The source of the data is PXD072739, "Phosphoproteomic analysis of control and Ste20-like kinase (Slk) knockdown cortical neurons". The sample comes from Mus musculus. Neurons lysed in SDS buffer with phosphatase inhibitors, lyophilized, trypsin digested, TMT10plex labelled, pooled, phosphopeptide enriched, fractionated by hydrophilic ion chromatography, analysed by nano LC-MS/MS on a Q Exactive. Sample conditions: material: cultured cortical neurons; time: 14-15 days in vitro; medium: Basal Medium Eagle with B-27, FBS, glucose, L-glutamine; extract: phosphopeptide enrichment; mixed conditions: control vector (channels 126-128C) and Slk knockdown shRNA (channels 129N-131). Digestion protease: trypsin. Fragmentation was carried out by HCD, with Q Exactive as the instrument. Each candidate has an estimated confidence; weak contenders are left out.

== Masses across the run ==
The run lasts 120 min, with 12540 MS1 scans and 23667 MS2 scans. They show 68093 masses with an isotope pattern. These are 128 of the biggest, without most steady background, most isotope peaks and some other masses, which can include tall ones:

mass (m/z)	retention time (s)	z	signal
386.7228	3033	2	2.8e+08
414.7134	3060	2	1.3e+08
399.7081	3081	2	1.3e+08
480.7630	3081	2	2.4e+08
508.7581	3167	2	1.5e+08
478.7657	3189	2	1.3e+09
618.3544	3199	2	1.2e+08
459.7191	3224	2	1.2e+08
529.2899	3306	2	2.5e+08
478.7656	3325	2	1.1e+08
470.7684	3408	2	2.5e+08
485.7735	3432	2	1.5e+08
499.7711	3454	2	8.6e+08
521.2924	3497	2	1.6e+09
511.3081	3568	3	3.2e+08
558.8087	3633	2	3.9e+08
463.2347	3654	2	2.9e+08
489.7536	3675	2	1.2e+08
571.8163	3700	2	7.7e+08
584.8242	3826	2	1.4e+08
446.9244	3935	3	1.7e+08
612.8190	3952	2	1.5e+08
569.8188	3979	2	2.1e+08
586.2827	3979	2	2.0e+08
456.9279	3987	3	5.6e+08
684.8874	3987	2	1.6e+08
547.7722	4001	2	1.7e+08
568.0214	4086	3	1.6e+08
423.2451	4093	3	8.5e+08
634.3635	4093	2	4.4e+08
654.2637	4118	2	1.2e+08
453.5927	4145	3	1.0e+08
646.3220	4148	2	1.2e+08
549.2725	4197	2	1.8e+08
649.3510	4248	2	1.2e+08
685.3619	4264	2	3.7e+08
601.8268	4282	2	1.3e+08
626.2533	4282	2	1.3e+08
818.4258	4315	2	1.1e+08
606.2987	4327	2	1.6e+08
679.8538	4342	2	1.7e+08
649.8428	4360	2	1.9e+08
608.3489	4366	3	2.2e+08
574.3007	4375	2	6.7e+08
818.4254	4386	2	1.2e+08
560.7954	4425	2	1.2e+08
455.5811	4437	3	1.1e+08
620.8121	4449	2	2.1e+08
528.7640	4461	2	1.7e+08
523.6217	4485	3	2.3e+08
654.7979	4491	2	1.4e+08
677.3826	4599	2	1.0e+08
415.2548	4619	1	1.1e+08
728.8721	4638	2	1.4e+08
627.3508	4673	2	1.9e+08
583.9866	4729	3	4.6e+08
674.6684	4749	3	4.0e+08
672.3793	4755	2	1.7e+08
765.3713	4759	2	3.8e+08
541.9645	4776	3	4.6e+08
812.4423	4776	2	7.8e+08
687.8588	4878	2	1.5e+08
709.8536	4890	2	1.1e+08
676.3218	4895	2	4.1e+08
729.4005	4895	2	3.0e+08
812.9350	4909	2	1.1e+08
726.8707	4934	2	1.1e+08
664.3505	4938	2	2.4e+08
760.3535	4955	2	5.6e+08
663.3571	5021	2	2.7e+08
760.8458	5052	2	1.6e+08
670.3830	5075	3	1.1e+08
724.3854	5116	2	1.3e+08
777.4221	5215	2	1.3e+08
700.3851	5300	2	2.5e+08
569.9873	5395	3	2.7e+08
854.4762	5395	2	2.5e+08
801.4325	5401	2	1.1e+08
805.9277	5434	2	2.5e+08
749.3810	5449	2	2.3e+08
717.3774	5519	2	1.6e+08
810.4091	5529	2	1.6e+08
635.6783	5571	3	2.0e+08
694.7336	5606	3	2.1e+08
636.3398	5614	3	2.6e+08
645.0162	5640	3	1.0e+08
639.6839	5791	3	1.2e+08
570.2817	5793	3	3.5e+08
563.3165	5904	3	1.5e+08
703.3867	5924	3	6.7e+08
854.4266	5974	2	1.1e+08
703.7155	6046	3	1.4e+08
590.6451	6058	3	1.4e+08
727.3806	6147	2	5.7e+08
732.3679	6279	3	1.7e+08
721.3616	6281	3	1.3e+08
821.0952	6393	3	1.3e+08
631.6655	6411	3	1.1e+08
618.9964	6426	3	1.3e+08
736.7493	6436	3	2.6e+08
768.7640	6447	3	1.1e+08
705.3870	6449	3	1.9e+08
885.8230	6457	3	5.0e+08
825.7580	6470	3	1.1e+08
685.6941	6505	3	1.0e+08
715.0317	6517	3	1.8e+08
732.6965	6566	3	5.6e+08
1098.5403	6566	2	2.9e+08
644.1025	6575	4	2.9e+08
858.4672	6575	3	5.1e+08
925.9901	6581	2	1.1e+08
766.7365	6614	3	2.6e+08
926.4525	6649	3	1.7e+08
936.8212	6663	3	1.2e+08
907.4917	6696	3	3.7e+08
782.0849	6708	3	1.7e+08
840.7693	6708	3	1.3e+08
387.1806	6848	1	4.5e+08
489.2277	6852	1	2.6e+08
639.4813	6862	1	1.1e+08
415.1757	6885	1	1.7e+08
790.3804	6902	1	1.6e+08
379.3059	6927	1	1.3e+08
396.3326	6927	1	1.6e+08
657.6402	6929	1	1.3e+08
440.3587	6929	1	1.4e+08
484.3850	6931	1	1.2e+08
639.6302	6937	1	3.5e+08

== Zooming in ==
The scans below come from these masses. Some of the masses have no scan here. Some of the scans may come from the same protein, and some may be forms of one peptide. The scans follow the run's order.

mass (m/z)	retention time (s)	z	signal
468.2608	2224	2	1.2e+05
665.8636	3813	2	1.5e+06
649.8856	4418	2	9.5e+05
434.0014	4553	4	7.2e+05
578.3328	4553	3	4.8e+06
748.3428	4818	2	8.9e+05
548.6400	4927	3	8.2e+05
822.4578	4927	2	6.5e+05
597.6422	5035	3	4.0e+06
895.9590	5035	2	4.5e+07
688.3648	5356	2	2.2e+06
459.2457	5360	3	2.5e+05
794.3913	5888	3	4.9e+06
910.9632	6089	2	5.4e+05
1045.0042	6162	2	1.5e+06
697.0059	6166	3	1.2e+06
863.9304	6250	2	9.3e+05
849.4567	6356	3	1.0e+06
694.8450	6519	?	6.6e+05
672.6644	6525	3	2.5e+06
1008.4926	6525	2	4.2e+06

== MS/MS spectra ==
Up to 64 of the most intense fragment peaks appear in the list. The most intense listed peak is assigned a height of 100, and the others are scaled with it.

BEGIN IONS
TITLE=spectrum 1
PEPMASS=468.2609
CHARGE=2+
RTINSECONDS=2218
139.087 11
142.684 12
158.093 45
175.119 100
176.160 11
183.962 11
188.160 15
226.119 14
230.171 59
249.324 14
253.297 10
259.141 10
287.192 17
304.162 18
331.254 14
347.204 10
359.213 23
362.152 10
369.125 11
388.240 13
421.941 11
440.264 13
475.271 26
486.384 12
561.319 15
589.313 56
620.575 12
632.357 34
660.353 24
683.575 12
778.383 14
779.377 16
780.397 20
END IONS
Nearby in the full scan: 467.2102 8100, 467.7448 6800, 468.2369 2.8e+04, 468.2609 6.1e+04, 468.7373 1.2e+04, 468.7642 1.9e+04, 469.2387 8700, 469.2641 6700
Potential peptides:
1. (tmt)-GTSNATR - 85%
Peak identities:
* 158.093 = y(1)-NH3
* 175.119 = y(1)
* 230.171 = tag ion
* 259.141 = y(2)-NH3
* 287.192 = b(1)
* 347.204 = y(3)
* 388.240 = b(2)
* 475.271 = b(3)
* 561.319 = a(4)
* 589.313 = b(4)
* 632.357 = a(5)
* 660.353 = b(5)

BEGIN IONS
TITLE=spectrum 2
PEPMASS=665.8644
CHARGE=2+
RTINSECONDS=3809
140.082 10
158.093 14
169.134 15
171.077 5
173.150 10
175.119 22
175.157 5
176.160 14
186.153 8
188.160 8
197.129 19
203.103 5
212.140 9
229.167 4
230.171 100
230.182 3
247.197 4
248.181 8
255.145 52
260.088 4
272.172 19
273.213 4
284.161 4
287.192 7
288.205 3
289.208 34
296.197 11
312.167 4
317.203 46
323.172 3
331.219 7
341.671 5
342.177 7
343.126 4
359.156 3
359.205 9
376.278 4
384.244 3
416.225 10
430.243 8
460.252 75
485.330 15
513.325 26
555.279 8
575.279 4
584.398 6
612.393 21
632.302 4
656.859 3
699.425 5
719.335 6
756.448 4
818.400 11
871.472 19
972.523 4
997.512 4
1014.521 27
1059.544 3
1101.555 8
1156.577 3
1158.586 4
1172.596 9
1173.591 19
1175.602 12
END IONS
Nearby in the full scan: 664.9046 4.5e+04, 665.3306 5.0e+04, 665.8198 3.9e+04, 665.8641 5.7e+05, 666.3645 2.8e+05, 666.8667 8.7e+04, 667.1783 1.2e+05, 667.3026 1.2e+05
Potential peptides:
1. (tmt)-SPVVSGDTSPR - 99%
Peak identities:
* 158.093 = y(1)-NH3
* 169.134 = internal PV-CO
* 175.119 = y(1)
* 197.129 = internal PV
* 230.171 = tag ion
* 255.145 = y(2)-NH3
* 260.088 = internal SGD
* 272.172 = y(2)
* 289.208 = a(1)
* 296.197 = internal PVV
* 317.203 = b(1)
* 342.177 = y(3)-NH3
* 359.156 = internal VSGD
* 359.205 = y(3)
* 460.252 = y(4)
* 485.330 = a(3)
* 513.325 = b(3)
* 555.279 = internal PVVSGD
* 575.279 = y(5)
* 584.398 = a(4)
* 612.393 = b(4)
* 632.302 = y(6)
* 656.859 = p-H2O++
* 699.425 = b(5)
* 719.335 = y(7)
* 756.448 = b(6)
* 818.400 = y(8)
* 871.472 = b(7)
* 972.523 = b(8)
* 1014.521 = y(10)
* 1059.544 = b(9)

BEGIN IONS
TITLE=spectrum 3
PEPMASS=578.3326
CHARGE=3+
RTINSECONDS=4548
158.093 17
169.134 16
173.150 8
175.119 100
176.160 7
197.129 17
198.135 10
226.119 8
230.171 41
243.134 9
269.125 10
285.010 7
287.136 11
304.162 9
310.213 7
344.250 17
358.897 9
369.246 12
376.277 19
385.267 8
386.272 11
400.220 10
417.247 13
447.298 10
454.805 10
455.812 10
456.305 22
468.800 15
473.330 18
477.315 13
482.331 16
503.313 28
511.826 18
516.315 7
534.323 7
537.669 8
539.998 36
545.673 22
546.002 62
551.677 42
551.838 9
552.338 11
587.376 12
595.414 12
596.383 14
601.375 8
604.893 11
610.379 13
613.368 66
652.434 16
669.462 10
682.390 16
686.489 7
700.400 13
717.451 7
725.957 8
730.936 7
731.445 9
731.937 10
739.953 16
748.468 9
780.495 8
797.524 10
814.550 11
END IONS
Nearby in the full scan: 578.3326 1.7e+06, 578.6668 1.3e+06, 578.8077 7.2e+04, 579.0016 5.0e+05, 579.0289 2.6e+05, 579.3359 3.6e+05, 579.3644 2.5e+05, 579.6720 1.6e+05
Potential peptides:
1. (tmt)-RLLGQRS(ph)PVLER - 99%
Peak identities:
* 158.093 = y(1)-NH3
* 175.119 = y(1)
* 230.171 = tag ion
* 287.136 = y(2)-NH3
* 304.162 = y(2)
* 310.213 = internal PVL
* 386.272 = b(1)
* 400.220 = y(3)-NH3
* 417.247 = y(3)
* 468.800 = b(6)-NH3++
* 477.315 = b(6)++
* 482.331 = b(2)-NH3
* 511.826 = b(7)-H3PO4++
* 516.315 = y(4)
* 545.673 = p-H3PO4+++
* 595.414 = b(3)-NH3
* 613.368 = y(5)
* 652.434 = b(4)-NH3
* 669.462 = b(4)
* 682.390 = y(6)-H3PO4
* 780.495 = b(5)-NH3
* 797.524 = b(5)

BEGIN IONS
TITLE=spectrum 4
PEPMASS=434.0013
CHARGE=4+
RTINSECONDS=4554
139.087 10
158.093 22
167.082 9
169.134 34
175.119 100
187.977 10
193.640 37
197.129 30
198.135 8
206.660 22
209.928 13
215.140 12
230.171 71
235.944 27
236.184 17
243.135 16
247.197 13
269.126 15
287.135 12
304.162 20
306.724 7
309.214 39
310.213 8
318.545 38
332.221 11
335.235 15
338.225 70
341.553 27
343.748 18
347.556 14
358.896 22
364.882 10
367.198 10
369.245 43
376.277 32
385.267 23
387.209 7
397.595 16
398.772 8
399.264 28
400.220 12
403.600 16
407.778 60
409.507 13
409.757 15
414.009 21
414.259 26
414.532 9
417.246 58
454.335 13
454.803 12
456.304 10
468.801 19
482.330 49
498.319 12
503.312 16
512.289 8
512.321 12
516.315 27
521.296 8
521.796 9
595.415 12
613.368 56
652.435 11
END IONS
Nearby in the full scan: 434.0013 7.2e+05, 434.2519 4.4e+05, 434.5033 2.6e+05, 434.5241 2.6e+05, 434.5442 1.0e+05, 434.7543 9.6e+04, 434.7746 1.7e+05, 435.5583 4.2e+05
The same neutral mass as scan 3, at another charge and at about the same time. The peaks in common include scan 3's y(1), y(2), y(3), y(4) and y(5).
Potential peptides:
1. (tmt)-RLLGQRS(ph)PVLER - 99%
Peak identities:
* 158.093 = y(1)-NH3
* 175.119 = y(1)
* 193.640 = b(1)++
* 230.171 = tag ion
* 287.135 = y(2)-NH3
* 304.162 = y(2)
* 306.724 = b(3)++
* 310.213 = internal PVL
* 318.545 = b(6)+++
* 335.235 = b(4)++
* 399.264 = b(5)++
* 400.220 = y(3)-NH3
* 409.507 = p-H3PO4++++
* 409.757 = p-H3PO4++++ isotope
* 417.246 = y(3)
* 468.801 = b(6)-NH3++
* 482.330 = b(2)-NH3
* 512.289 = y(9)-H3PO4++
* 516.315 = y(4)
* 595.415 = b(3)-NH3
* 613.368 = y(5)
* 652.435 = b(4)-NH3

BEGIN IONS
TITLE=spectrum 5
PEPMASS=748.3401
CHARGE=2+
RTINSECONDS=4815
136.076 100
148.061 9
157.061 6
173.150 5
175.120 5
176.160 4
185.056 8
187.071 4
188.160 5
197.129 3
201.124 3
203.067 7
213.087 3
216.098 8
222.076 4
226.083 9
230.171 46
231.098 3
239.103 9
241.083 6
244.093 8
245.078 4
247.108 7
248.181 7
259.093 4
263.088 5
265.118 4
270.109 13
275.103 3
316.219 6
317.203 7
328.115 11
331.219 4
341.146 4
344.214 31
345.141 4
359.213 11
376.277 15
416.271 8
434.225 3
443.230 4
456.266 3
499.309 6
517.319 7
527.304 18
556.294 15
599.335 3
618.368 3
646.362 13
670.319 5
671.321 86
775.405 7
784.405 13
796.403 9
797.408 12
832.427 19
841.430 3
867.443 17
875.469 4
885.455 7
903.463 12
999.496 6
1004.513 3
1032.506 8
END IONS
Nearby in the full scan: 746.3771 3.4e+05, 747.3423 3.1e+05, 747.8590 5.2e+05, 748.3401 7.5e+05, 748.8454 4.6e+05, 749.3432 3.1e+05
Potential peptides:
1. (tmt)-NPDDITNEEYG - 99%
Peak identities:
* 136.076 = imm Y
* 213.087 = internal PD
* 216.098 = internal TN
* 226.083 = internal NE-H2O
* 230.171 = tag ion
* 231.098 = internal EE-CO
* 239.103 = y(2)
* 241.083 = internal EE-H2O
* 244.093 = internal NE
* 259.093 = internal EE
* 316.219 = a(1)
* 328.115 = internal PDD
* 344.214 = b(1)
* 345.141 = internal TNE
* 556.294 = b(3)
* 671.321 = b(4)
* 784.405 = b(5)
* 867.443 = b(6)-H2O
* 885.455 = b(6)
* 999.496 = b(7)

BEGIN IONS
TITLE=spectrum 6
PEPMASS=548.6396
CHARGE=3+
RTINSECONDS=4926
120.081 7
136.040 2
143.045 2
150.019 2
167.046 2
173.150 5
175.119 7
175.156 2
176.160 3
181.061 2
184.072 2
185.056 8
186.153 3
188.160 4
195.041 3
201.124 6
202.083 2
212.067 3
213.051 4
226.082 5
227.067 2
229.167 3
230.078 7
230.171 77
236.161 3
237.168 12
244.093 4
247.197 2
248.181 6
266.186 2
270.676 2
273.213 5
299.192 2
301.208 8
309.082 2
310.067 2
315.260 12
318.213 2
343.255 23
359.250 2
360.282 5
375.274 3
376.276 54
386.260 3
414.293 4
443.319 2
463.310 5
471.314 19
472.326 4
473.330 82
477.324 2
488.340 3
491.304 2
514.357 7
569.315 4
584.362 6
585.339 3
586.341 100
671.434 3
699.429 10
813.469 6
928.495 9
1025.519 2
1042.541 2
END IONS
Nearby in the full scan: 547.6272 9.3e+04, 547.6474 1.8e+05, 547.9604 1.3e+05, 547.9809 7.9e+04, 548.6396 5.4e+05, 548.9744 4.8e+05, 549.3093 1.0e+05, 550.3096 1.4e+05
Potential peptides:
1. (tmt)-IQDINDNEPK(tmt) - 99%
Peak identities:
* 202.083 = internal ND-CO
* 230.078 = internal ND
* 230.171 = tag ion
* 237.168 = y(2)++
* 244.093 = internal QD
* 315.260 = a(1)
* 343.255 = b(1)
* 359.250 = y(1)-NH3
* 376.276 = y(1)
* 443.319 = a(2)
* 471.314 = b(2)
* 473.330 = y(2)
* 569.315 = b(3)-NH3
* 584.362 = y(3)-H2O
* 586.341 = b(3)
* 671.434 = a(4)
* 699.429 = b(4)
* 813.469 = b(5)
* 928.495 = b(6)
* 1025.519 = b(7)-NH3
* 1042.541 = b(7)

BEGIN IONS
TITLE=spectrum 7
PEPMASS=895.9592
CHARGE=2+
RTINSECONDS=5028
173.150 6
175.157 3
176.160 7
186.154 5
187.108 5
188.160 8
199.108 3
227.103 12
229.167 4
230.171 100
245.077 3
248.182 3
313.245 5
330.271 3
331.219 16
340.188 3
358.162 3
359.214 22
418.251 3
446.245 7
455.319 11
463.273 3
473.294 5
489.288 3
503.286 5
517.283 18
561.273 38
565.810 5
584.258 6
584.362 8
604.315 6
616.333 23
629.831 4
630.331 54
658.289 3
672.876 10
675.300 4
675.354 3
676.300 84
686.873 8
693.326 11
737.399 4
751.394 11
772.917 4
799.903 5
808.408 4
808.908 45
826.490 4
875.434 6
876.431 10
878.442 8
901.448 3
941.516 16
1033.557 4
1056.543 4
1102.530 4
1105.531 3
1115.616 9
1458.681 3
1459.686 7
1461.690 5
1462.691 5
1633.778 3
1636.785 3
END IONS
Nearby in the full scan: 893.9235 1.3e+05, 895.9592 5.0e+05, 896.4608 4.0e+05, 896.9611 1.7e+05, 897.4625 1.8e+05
Potential peptides:
1. (tmt)-ESDDK(tmt)PEIEDVG - 99%
Peak identities:
* 199.108 = internal PE-CO
* 227.103 = internal PE
* 230.171 = tag ion
* 245.077 = internal ED
* 331.219 = a(1)
* 340.188 = internal PEI
* 358.162 = internal IED
* 359.214 = b(1)
* 418.251 = a(2)
* 446.245 = b(2)
* 455.319 = internal K(tmt)P
* 473.294 = internal DK(tmt)
* 561.273 = b(3)
* 565.810 = b(6)++
* 584.258 = internal PEIED
* 584.362 = internal K(tmt)PE
* 630.331 = b(7)++
* 658.289 = b(4)-H2O
* 675.354 = internal SDDK(tmt)
* 676.300 = b(4)
* 686.873 = b(8)++
* 751.394 = b(9)++
* 799.903 = b(10)-H2O++
* 808.908 = b(10)++
* 1033.557 = b(5)
* 1115.616 = y(8)

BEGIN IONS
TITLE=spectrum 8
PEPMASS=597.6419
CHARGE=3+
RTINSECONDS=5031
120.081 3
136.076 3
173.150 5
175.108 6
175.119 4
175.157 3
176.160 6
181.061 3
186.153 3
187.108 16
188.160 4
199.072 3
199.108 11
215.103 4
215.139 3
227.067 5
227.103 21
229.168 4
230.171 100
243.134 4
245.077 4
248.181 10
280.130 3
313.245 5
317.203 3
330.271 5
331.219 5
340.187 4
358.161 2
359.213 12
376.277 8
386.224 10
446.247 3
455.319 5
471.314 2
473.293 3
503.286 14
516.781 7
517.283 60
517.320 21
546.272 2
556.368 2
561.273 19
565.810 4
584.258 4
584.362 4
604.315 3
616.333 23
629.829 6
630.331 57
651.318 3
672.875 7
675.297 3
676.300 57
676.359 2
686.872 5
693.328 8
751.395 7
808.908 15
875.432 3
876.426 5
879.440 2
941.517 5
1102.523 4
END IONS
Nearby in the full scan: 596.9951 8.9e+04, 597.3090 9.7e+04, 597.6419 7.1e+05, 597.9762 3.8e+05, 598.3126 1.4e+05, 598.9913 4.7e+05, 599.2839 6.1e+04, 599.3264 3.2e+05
Same neutral mass as scan 7, in a different charge state and at about the same time. Shared peaks include that scan's b(2), b(3), b(4), b(6)++, b(7)++, b(8)++, b(9)++ and b(10)++.
Potential peptides:
1. (tmt)-ESDDK(tmt)PEIEDVG - 99%
Peak identities:
* 175.108 = y(2)
* 230.171 = tag ion
* 331.219 = a(1)
* 340.187 = internal PEI
* 358.161 = internal IED
* 359.213 = b(1)
* 446.247 = b(2)
* 517.283 = b(5)++
* 561.273 = b(3)
* 565.810 = b(6)++
* 584.258 = internal PEIED
* 584.362 = internal K(tmt)PE
* 630.331 = b(7)++
* 676.300 = b(4)
* 686.872 = b(8)++
* 751.395 = b(9)++
* 808.908 = b(10)++

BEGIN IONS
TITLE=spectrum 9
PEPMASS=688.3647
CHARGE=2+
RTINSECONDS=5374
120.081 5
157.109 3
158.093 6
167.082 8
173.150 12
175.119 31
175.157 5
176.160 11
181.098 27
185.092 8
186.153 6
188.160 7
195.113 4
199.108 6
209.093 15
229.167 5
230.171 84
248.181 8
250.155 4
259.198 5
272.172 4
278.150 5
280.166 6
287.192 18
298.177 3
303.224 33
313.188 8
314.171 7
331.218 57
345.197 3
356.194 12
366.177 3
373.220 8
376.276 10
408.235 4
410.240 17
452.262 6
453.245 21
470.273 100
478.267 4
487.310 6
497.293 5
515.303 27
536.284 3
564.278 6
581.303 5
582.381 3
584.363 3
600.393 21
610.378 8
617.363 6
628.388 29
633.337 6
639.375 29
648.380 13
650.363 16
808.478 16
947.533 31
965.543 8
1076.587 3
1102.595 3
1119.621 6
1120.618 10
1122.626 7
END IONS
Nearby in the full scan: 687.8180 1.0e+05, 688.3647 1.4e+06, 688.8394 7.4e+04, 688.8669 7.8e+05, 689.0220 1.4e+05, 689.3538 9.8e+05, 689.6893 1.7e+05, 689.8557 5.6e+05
Potential peptides:
1. (tmt)-TPSLPT(ph)PPTR - 99%
Peak identities:
* 157.109 = y(1)-H2O
* 158.093 = y(1)-NH3
* 167.082 = internal PS-H2O
* 175.119 = y(1)
* 181.098 = internal PT-H2O
* 185.092 = internal PS
* 195.113 = internal PP
* 199.108 = internal PT
* 230.171 = tag ion
* 280.166 = internal PSL-H2O
* 298.177 = internal PSL
* 303.224 = a(1)
* 331.218 = b(1)
* 356.194 = y(3)-NH3
* 373.220 = y(3)
* 452.262 = y(4)-H2O
* 453.245 = y(4)-NH3
* 470.273 = y(4)
* 487.310 = a(3)
* 497.293 = b(3)-H2O
* 515.303 = b(3)
* 600.393 = a(4)
* 610.378 = b(4)-H2O
* 628.388 = b(4)
* 639.375 = p-H3PO4++
* 650.363 = y(6)-H3PO4
* 808.478 = b(6)-H3PO4
* 947.533 = y(9)-H3PO4

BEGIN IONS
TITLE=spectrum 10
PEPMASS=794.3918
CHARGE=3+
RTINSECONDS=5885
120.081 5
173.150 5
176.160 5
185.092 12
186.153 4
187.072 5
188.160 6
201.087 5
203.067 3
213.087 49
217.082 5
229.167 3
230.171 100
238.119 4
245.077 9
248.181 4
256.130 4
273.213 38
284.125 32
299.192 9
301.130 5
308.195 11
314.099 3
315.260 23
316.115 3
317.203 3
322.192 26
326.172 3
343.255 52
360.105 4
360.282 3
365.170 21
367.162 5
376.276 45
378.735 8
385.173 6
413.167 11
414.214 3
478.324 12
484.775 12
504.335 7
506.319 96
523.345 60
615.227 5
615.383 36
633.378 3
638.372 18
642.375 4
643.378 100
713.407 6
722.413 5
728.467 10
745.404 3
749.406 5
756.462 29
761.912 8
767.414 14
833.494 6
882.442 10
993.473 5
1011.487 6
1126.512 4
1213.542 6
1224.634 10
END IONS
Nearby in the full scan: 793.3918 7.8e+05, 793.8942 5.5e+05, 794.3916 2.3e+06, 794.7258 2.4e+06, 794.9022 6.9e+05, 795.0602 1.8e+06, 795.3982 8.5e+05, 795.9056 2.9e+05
Potential peptides:
1. (tmt)-IYHLPDAESDEDEDFK(tmt) - 99%
Peak identities:
* 120.081 = imm F
* 185.092 = internal PD-CO
* 187.072 = internal DA
* 201.087 = internal AE
* 203.067 = internal SD
* 213.087 = internal PD
* 217.082 = internal ES
* 230.171 = tag ion
* 245.077 = internal DE
* 284.125 = internal PDA
* 301.130 = internal YH
* 315.260 = a(1)
* 316.115 = internal DAE
* 322.192 = b(3)++
* 326.172 = internal LPD
* 343.255 = b(1)
* 360.105 = internal DED
* 376.276 = y(1)
* 378.735 = b(4)++
* 413.167 = internal PDAE
* 414.214 = internal YHL
* 478.324 = a(2)
* 484.775 = b(6)++
* 506.319 = b(2)
* 523.345 = y(2)
* 615.227 = internal PDAESD
* 615.383 = a(3)
* 638.372 = y(3)
* 643.378 = b(3)
* 728.467 = a(4)
* 749.406 = y(4)-H2O
* 756.462 = b(4)
* 767.414 = y(4)
* 882.442 = y(5)
* 993.473 = y(6)-H2O
* 1011.487 = y(6)
* 1126.512 = y(7)
* 1213.542 = y(8)

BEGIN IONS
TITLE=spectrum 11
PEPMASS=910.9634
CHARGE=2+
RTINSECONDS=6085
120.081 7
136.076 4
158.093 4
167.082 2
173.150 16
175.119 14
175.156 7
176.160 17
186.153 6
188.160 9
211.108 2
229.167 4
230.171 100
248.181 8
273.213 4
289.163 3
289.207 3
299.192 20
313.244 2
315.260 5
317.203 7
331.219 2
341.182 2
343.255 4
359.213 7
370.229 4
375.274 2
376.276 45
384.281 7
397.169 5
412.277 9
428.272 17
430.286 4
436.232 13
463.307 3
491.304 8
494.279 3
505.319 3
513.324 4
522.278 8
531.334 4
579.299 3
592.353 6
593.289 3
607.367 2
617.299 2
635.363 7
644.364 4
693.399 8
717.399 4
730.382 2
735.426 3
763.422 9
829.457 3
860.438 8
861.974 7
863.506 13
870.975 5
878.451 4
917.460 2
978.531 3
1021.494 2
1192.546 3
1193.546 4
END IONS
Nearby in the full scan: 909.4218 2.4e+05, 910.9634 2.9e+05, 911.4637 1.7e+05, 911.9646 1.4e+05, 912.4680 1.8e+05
Potential peptides:
1. (tmt)-S(ph)ITMTDGLTTDK(tmt) - 65%
2. (tmt)-SITMT(ph)DGLTTDK(tmt) - 25%
3. (tmt)-SIT(ph)MTDGLTTDK(tmt) - 10%
Localization is not certain.
Peak identities (first sequence):
* 230.171 = tag ion
* 376.276 = y(1)
* 397.169 = b(1)
* 412.277 = b(2)-H3PO4
* 491.304 = y(2)
* 513.324 = b(3)-H3PO4
* 592.353 = y(3)
* 593.289 = b(3)-H2O
* 644.364 = b(4)-H3PO4
* 693.399 = y(4)
* 860.438 = b(6)-H3PO4
* 861.974 = p-H3PO4++
* 863.506 = y(6)
* 917.460 = b(7)-H3PO4
* 978.531 = y(7)

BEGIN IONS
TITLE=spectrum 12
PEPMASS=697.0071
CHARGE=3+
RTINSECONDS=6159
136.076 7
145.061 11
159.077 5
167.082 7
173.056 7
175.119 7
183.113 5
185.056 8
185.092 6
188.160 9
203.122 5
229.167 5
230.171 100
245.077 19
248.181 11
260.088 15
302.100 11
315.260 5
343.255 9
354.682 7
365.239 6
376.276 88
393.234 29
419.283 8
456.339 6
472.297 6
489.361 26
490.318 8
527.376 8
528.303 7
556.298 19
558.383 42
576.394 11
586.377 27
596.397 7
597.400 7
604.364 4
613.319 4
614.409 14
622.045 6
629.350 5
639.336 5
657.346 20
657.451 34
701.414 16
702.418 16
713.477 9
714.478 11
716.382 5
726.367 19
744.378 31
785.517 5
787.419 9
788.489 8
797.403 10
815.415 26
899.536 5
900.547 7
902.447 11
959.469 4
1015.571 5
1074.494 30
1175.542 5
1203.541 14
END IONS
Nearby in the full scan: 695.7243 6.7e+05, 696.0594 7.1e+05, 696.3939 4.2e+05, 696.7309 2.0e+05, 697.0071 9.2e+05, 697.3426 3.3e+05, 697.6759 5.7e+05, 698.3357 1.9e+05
Potential peptides:
1. (tmt)-YYTSASGDEMVS(ph)LK(tmt) - 99%
Peak identities:
* 136.076 = imm Y
* 145.061 = internal SG
* 159.077 = internal SA
* 173.056 = internal GD
* 230.171 = tag ion
* 245.077 = internal DE
* 260.088 = internal SGD
* 302.100 = internal GDE
* 365.239 = a(1)
* 376.276 = y(1)
* 393.234 = b(1)
* 489.361 = y(2)
* 528.303 = a(2)
* 556.298 = b(2)
* 558.383 = y(3)-H3PO4
* 629.350 = a(3)
* 639.336 = b(3)-H2O
* 657.346 = b(3)
* 657.451 = y(4)-H3PO4
* 716.382 = a(4)
* 726.367 = b(4)-H2O
* 744.378 = b(4)
* 787.419 = a(5)
* 788.489 = y(5)-H3PO4
* 797.403 = b(5)-H2O
* 815.415 = b(5)
* 902.447 = b(6)
* 959.469 = b(7)
* 1074.494 = b(8)
* 1175.542 = a(9)
* 1203.541 = b(9)

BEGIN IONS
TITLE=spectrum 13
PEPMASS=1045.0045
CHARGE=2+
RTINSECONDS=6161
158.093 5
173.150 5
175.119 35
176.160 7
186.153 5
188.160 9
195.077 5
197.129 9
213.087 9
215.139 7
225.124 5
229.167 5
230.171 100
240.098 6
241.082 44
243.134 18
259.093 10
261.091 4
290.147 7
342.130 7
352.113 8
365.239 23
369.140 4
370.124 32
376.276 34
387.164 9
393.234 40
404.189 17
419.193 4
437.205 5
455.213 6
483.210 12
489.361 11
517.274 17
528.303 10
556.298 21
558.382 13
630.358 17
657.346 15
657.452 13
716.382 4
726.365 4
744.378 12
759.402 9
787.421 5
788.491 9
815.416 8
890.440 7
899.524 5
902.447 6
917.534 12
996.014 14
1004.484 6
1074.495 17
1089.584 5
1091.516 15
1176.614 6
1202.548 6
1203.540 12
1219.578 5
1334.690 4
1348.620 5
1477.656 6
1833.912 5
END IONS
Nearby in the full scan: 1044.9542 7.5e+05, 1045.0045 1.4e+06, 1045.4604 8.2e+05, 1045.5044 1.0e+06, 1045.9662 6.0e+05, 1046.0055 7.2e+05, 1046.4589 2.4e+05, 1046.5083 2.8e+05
The same neutral mass as scan 12, in a different charge state and at about the same time. The peaks in common include scan 12's b(3), b(4), b(5), b(6), b(8), b(9), y(1) and y(2).
Potential peptides:
1. (tmt)-YYTSASGDEMVS(ph)LK(tmt) - 99%
Peak identities:
* 230.171 = tag ion
* 365.239 = a(1)
* 376.276 = y(1)
* 393.234 = b(1)
* 489.361 = y(2)
* 528.303 = a(2)
* 556.298 = b(2)
* 558.382 = y(3)-H3PO4
* 657.346 = b(3)
* 657.452 = y(4)-H3PO4
* 716.382 = a(4)
* 726.365 = b(4)-H2O
* 744.378 = b(4)
* 787.421 = a(5)
* 788.491 = y(5)-H3PO4
* 815.416 = b(5)
* 902.447 = b(6)
* 917.534 = y(6)-H3PO4
* 996.014 = p-H3PO4++
* 1074.495 = b(8)
* 1089.584 = y(8)-H3PO4
* 1176.614 = y(9)-H3PO4
* 1203.540 = b(9)
* 1334.690 = y(11)-H3PO4

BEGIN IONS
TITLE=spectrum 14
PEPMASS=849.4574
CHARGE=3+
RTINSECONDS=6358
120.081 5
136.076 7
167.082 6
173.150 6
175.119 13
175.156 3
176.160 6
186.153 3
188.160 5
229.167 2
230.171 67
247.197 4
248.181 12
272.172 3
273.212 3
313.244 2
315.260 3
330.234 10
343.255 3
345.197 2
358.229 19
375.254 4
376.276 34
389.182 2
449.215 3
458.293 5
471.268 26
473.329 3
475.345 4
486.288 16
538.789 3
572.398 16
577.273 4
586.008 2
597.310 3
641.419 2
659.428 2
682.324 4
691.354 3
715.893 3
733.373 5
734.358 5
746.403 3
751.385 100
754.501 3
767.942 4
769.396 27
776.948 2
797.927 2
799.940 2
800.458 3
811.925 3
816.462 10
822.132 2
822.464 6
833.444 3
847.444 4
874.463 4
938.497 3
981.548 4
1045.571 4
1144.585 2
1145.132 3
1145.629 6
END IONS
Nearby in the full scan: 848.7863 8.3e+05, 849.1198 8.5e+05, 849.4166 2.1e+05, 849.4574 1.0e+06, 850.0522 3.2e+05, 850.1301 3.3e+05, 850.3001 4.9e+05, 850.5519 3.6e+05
Potential peptides:
1. (tmt)-QQPYQMRPSLYALS(ph)PVK(tmt) isolated at M+2 - 40%
2. (tmt)-QQPYQMRPSLY(ph)ALSPVK(tmt) isolated at M+2 - 40%
3. (tmt)-QQPYQMRPS(ph)LYALSPVK(tmt) isolated at M+2 - 15%
Localization is not certain.
Peak identities (first sequence):
* 136.076 = imm Y
* 230.171 = tag ion
* 330.234 = a(1)
* 358.229 = b(1)
* 376.276 = y(1)
* 389.182 = internal QPY
* 458.293 = a(2)
* 475.345 = y(2)
* 486.288 = b(2)
* 572.398 = y(3)
* 641.419 = y(4)-H3PO4
* 746.403 = b(4)
* 754.501 = y(5)-H3PO4
* 874.463 = b(5)
* 1144.585 = b(7)-NH3

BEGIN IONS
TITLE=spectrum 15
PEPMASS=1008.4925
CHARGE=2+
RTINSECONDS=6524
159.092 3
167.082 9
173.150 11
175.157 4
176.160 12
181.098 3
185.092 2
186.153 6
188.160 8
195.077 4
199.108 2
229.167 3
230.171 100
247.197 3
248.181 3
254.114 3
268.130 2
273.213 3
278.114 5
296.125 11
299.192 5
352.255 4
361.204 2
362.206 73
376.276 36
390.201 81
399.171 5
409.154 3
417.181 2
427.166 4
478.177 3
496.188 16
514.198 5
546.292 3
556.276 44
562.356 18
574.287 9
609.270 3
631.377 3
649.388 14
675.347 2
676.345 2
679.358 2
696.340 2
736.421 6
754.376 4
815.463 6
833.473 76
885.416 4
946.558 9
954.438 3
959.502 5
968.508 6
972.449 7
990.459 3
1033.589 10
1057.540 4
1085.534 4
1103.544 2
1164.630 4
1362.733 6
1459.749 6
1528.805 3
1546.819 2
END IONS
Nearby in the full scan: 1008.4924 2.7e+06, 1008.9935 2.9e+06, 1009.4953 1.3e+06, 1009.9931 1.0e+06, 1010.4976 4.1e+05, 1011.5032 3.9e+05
Potential peptides:
1. (tmt)-C(cam)PS(ph)PTMSLPSSWK(tmt) - 95%
Peak identities:
* 159.092 = imm W
* 167.082 = internal PS-H2O
* 181.098 = internal PT-H2O
* 185.092 = internal PS
* 199.108 = internal PT
* 230.171 = tag ion
* 362.206 = a(1)
* 376.276 = y(1)
* 390.201 = b(1)
* 417.181 = internal PTMS
* 556.276 = b(3)-H3PO4
* 562.356 = y(2)
* 631.377 = y(3)-H2O
* 649.388 = y(3)
* 736.421 = y(4)
* 754.376 = b(5)-H3PO4
* 815.463 = y(5)-H2O
* 833.473 = y(5)
* 885.416 = b(6)-H3PO4
* 946.558 = y(6)
* 959.502 = p-H3PO4++
* 972.449 = b(7)-H3PO4
* 1033.589 = y(7)
* 1085.534 = b(8)-H3PO4
* 1164.630 = y(8)
* 1362.733 = y(10)
* 1528.805 = y(12)-H3PO4

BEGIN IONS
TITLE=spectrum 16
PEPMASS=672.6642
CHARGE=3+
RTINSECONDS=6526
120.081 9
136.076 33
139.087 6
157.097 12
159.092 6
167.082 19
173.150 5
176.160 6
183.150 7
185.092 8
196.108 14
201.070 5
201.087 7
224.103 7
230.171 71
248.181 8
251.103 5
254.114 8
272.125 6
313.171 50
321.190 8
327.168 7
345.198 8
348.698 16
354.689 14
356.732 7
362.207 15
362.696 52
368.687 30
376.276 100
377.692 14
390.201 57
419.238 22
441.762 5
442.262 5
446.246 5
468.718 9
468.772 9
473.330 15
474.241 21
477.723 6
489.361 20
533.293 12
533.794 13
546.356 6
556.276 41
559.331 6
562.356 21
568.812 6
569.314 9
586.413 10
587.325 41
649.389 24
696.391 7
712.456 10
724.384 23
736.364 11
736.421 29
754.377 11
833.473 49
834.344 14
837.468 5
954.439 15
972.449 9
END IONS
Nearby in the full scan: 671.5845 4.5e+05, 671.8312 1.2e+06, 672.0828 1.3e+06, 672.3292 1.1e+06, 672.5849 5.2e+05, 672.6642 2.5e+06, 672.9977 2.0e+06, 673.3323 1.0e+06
Same neutral mass as scan 15, at another charge and at about the same time. Shared peaks include scan 15's b(1), y(1), y(2), y(3), y(4) and y(5).
Potential peptides:
1. (tmt)-C(cam)PS(ph)PTMSLPSSWK(tmt) - 99%
Peak identities:
* 159.092 = imm W
* 230.171 = tag ion
* 254.114 = internal PSS-H2O
* 272.125 = internal PSS
* 362.207 = a(1)
* 376.276 = y(1)
* 390.201 = b(1)
* 556.276 = b(3)-H3PO4
* 562.356 = y(2)
* 649.389 = y(3)
* 736.421 = y(4)
* 754.377 = b(5)-H3PO4
* 833.473 = y(5)
* 834.344 = b(5)-H2O
* 972.449 = b(7)-H3PO4

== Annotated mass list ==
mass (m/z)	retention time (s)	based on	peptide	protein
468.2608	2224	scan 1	(tmt)-GTSNATR	Mapt
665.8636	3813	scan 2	(tmt)-SPVVSGDTSPR	Mapt
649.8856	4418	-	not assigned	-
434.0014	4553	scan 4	(tmt)-RLLGQRS(ph)PVLER	Synpo
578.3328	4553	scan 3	(tmt)-RLLGQRS(ph)PVLER	Synpo
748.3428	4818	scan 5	(tmt)-NPDDITNEEYG	Hsp90aa1
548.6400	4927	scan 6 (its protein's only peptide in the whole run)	(tmt)-IQDINDNEPK(tmt)	Cdh20 (or a close relative) (rests on one peptide)
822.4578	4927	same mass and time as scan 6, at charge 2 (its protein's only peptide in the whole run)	(tmt)-IQDINDNEPK(tmt)	Cdh20 (or a close relative) (rests on one peptide)
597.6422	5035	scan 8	(tmt)-ESDDK(tmt)PEIEDVG	Hsp90aa1
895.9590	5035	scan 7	(tmt)-ESDDK(tmt)PEIEDVG	Hsp90aa1
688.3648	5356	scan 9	(tmt)-TPSLPT(ph)PPTR	Mapt
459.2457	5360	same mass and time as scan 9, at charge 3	(tmt)-TPSLPT(ph)PPTR	Mapt
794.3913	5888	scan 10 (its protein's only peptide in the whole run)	(tmt)-IYHLPDAESDEDEDFK(tmt)	Septin2 (rests on one peptide)
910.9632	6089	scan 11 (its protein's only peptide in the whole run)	(tmt)-S(ph)ITMTDGLTTDK(tmt) (site uncertain)	Sh2d3c (rests on one peptide)
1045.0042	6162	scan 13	(tmt)-YYTSASGDEMVS(ph)LK(tmt)	Hsp90aa1
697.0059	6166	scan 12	(tmt)-YYTSASGDEMVS(ph)LK(tmt)	Hsp90aa1
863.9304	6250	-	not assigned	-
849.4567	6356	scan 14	(tmt)-QQPYQMRPSLYALS(ph)PVK(tmt) isolated at M+2 (site uncertain)	Synpo
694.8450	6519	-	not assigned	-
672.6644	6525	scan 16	(tmt)-C(cam)PS(ph)PTMSLPSSWK(tmt)	Synpo
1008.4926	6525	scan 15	(tmt)-C(cam)PS(ph)PTMSLPSSWK(tmt)	Synpo

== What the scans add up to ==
- Scans 1, 2 and 9: 3 peptides of Microtubule-associated protein tau (Mapt, P10637). These scans cover residues 456-462, 504-513 and 688-698 of its 733 residues.
- Scans 3, 4, 14, 15 and 16: 3 peptides of Synaptopodin (Synpo, Q8CC35). These scans cover residues 529-540, 738-750 and 792-808 of its 929 residues.
- Scans 5, 7, 8, 12 and 13: 3 peptides of Heat shock protein HSP 90-alpha (Hsp90aa1, P07901). These scans cover residues 251-262, 301-311 and 466-479 of its 733 residues.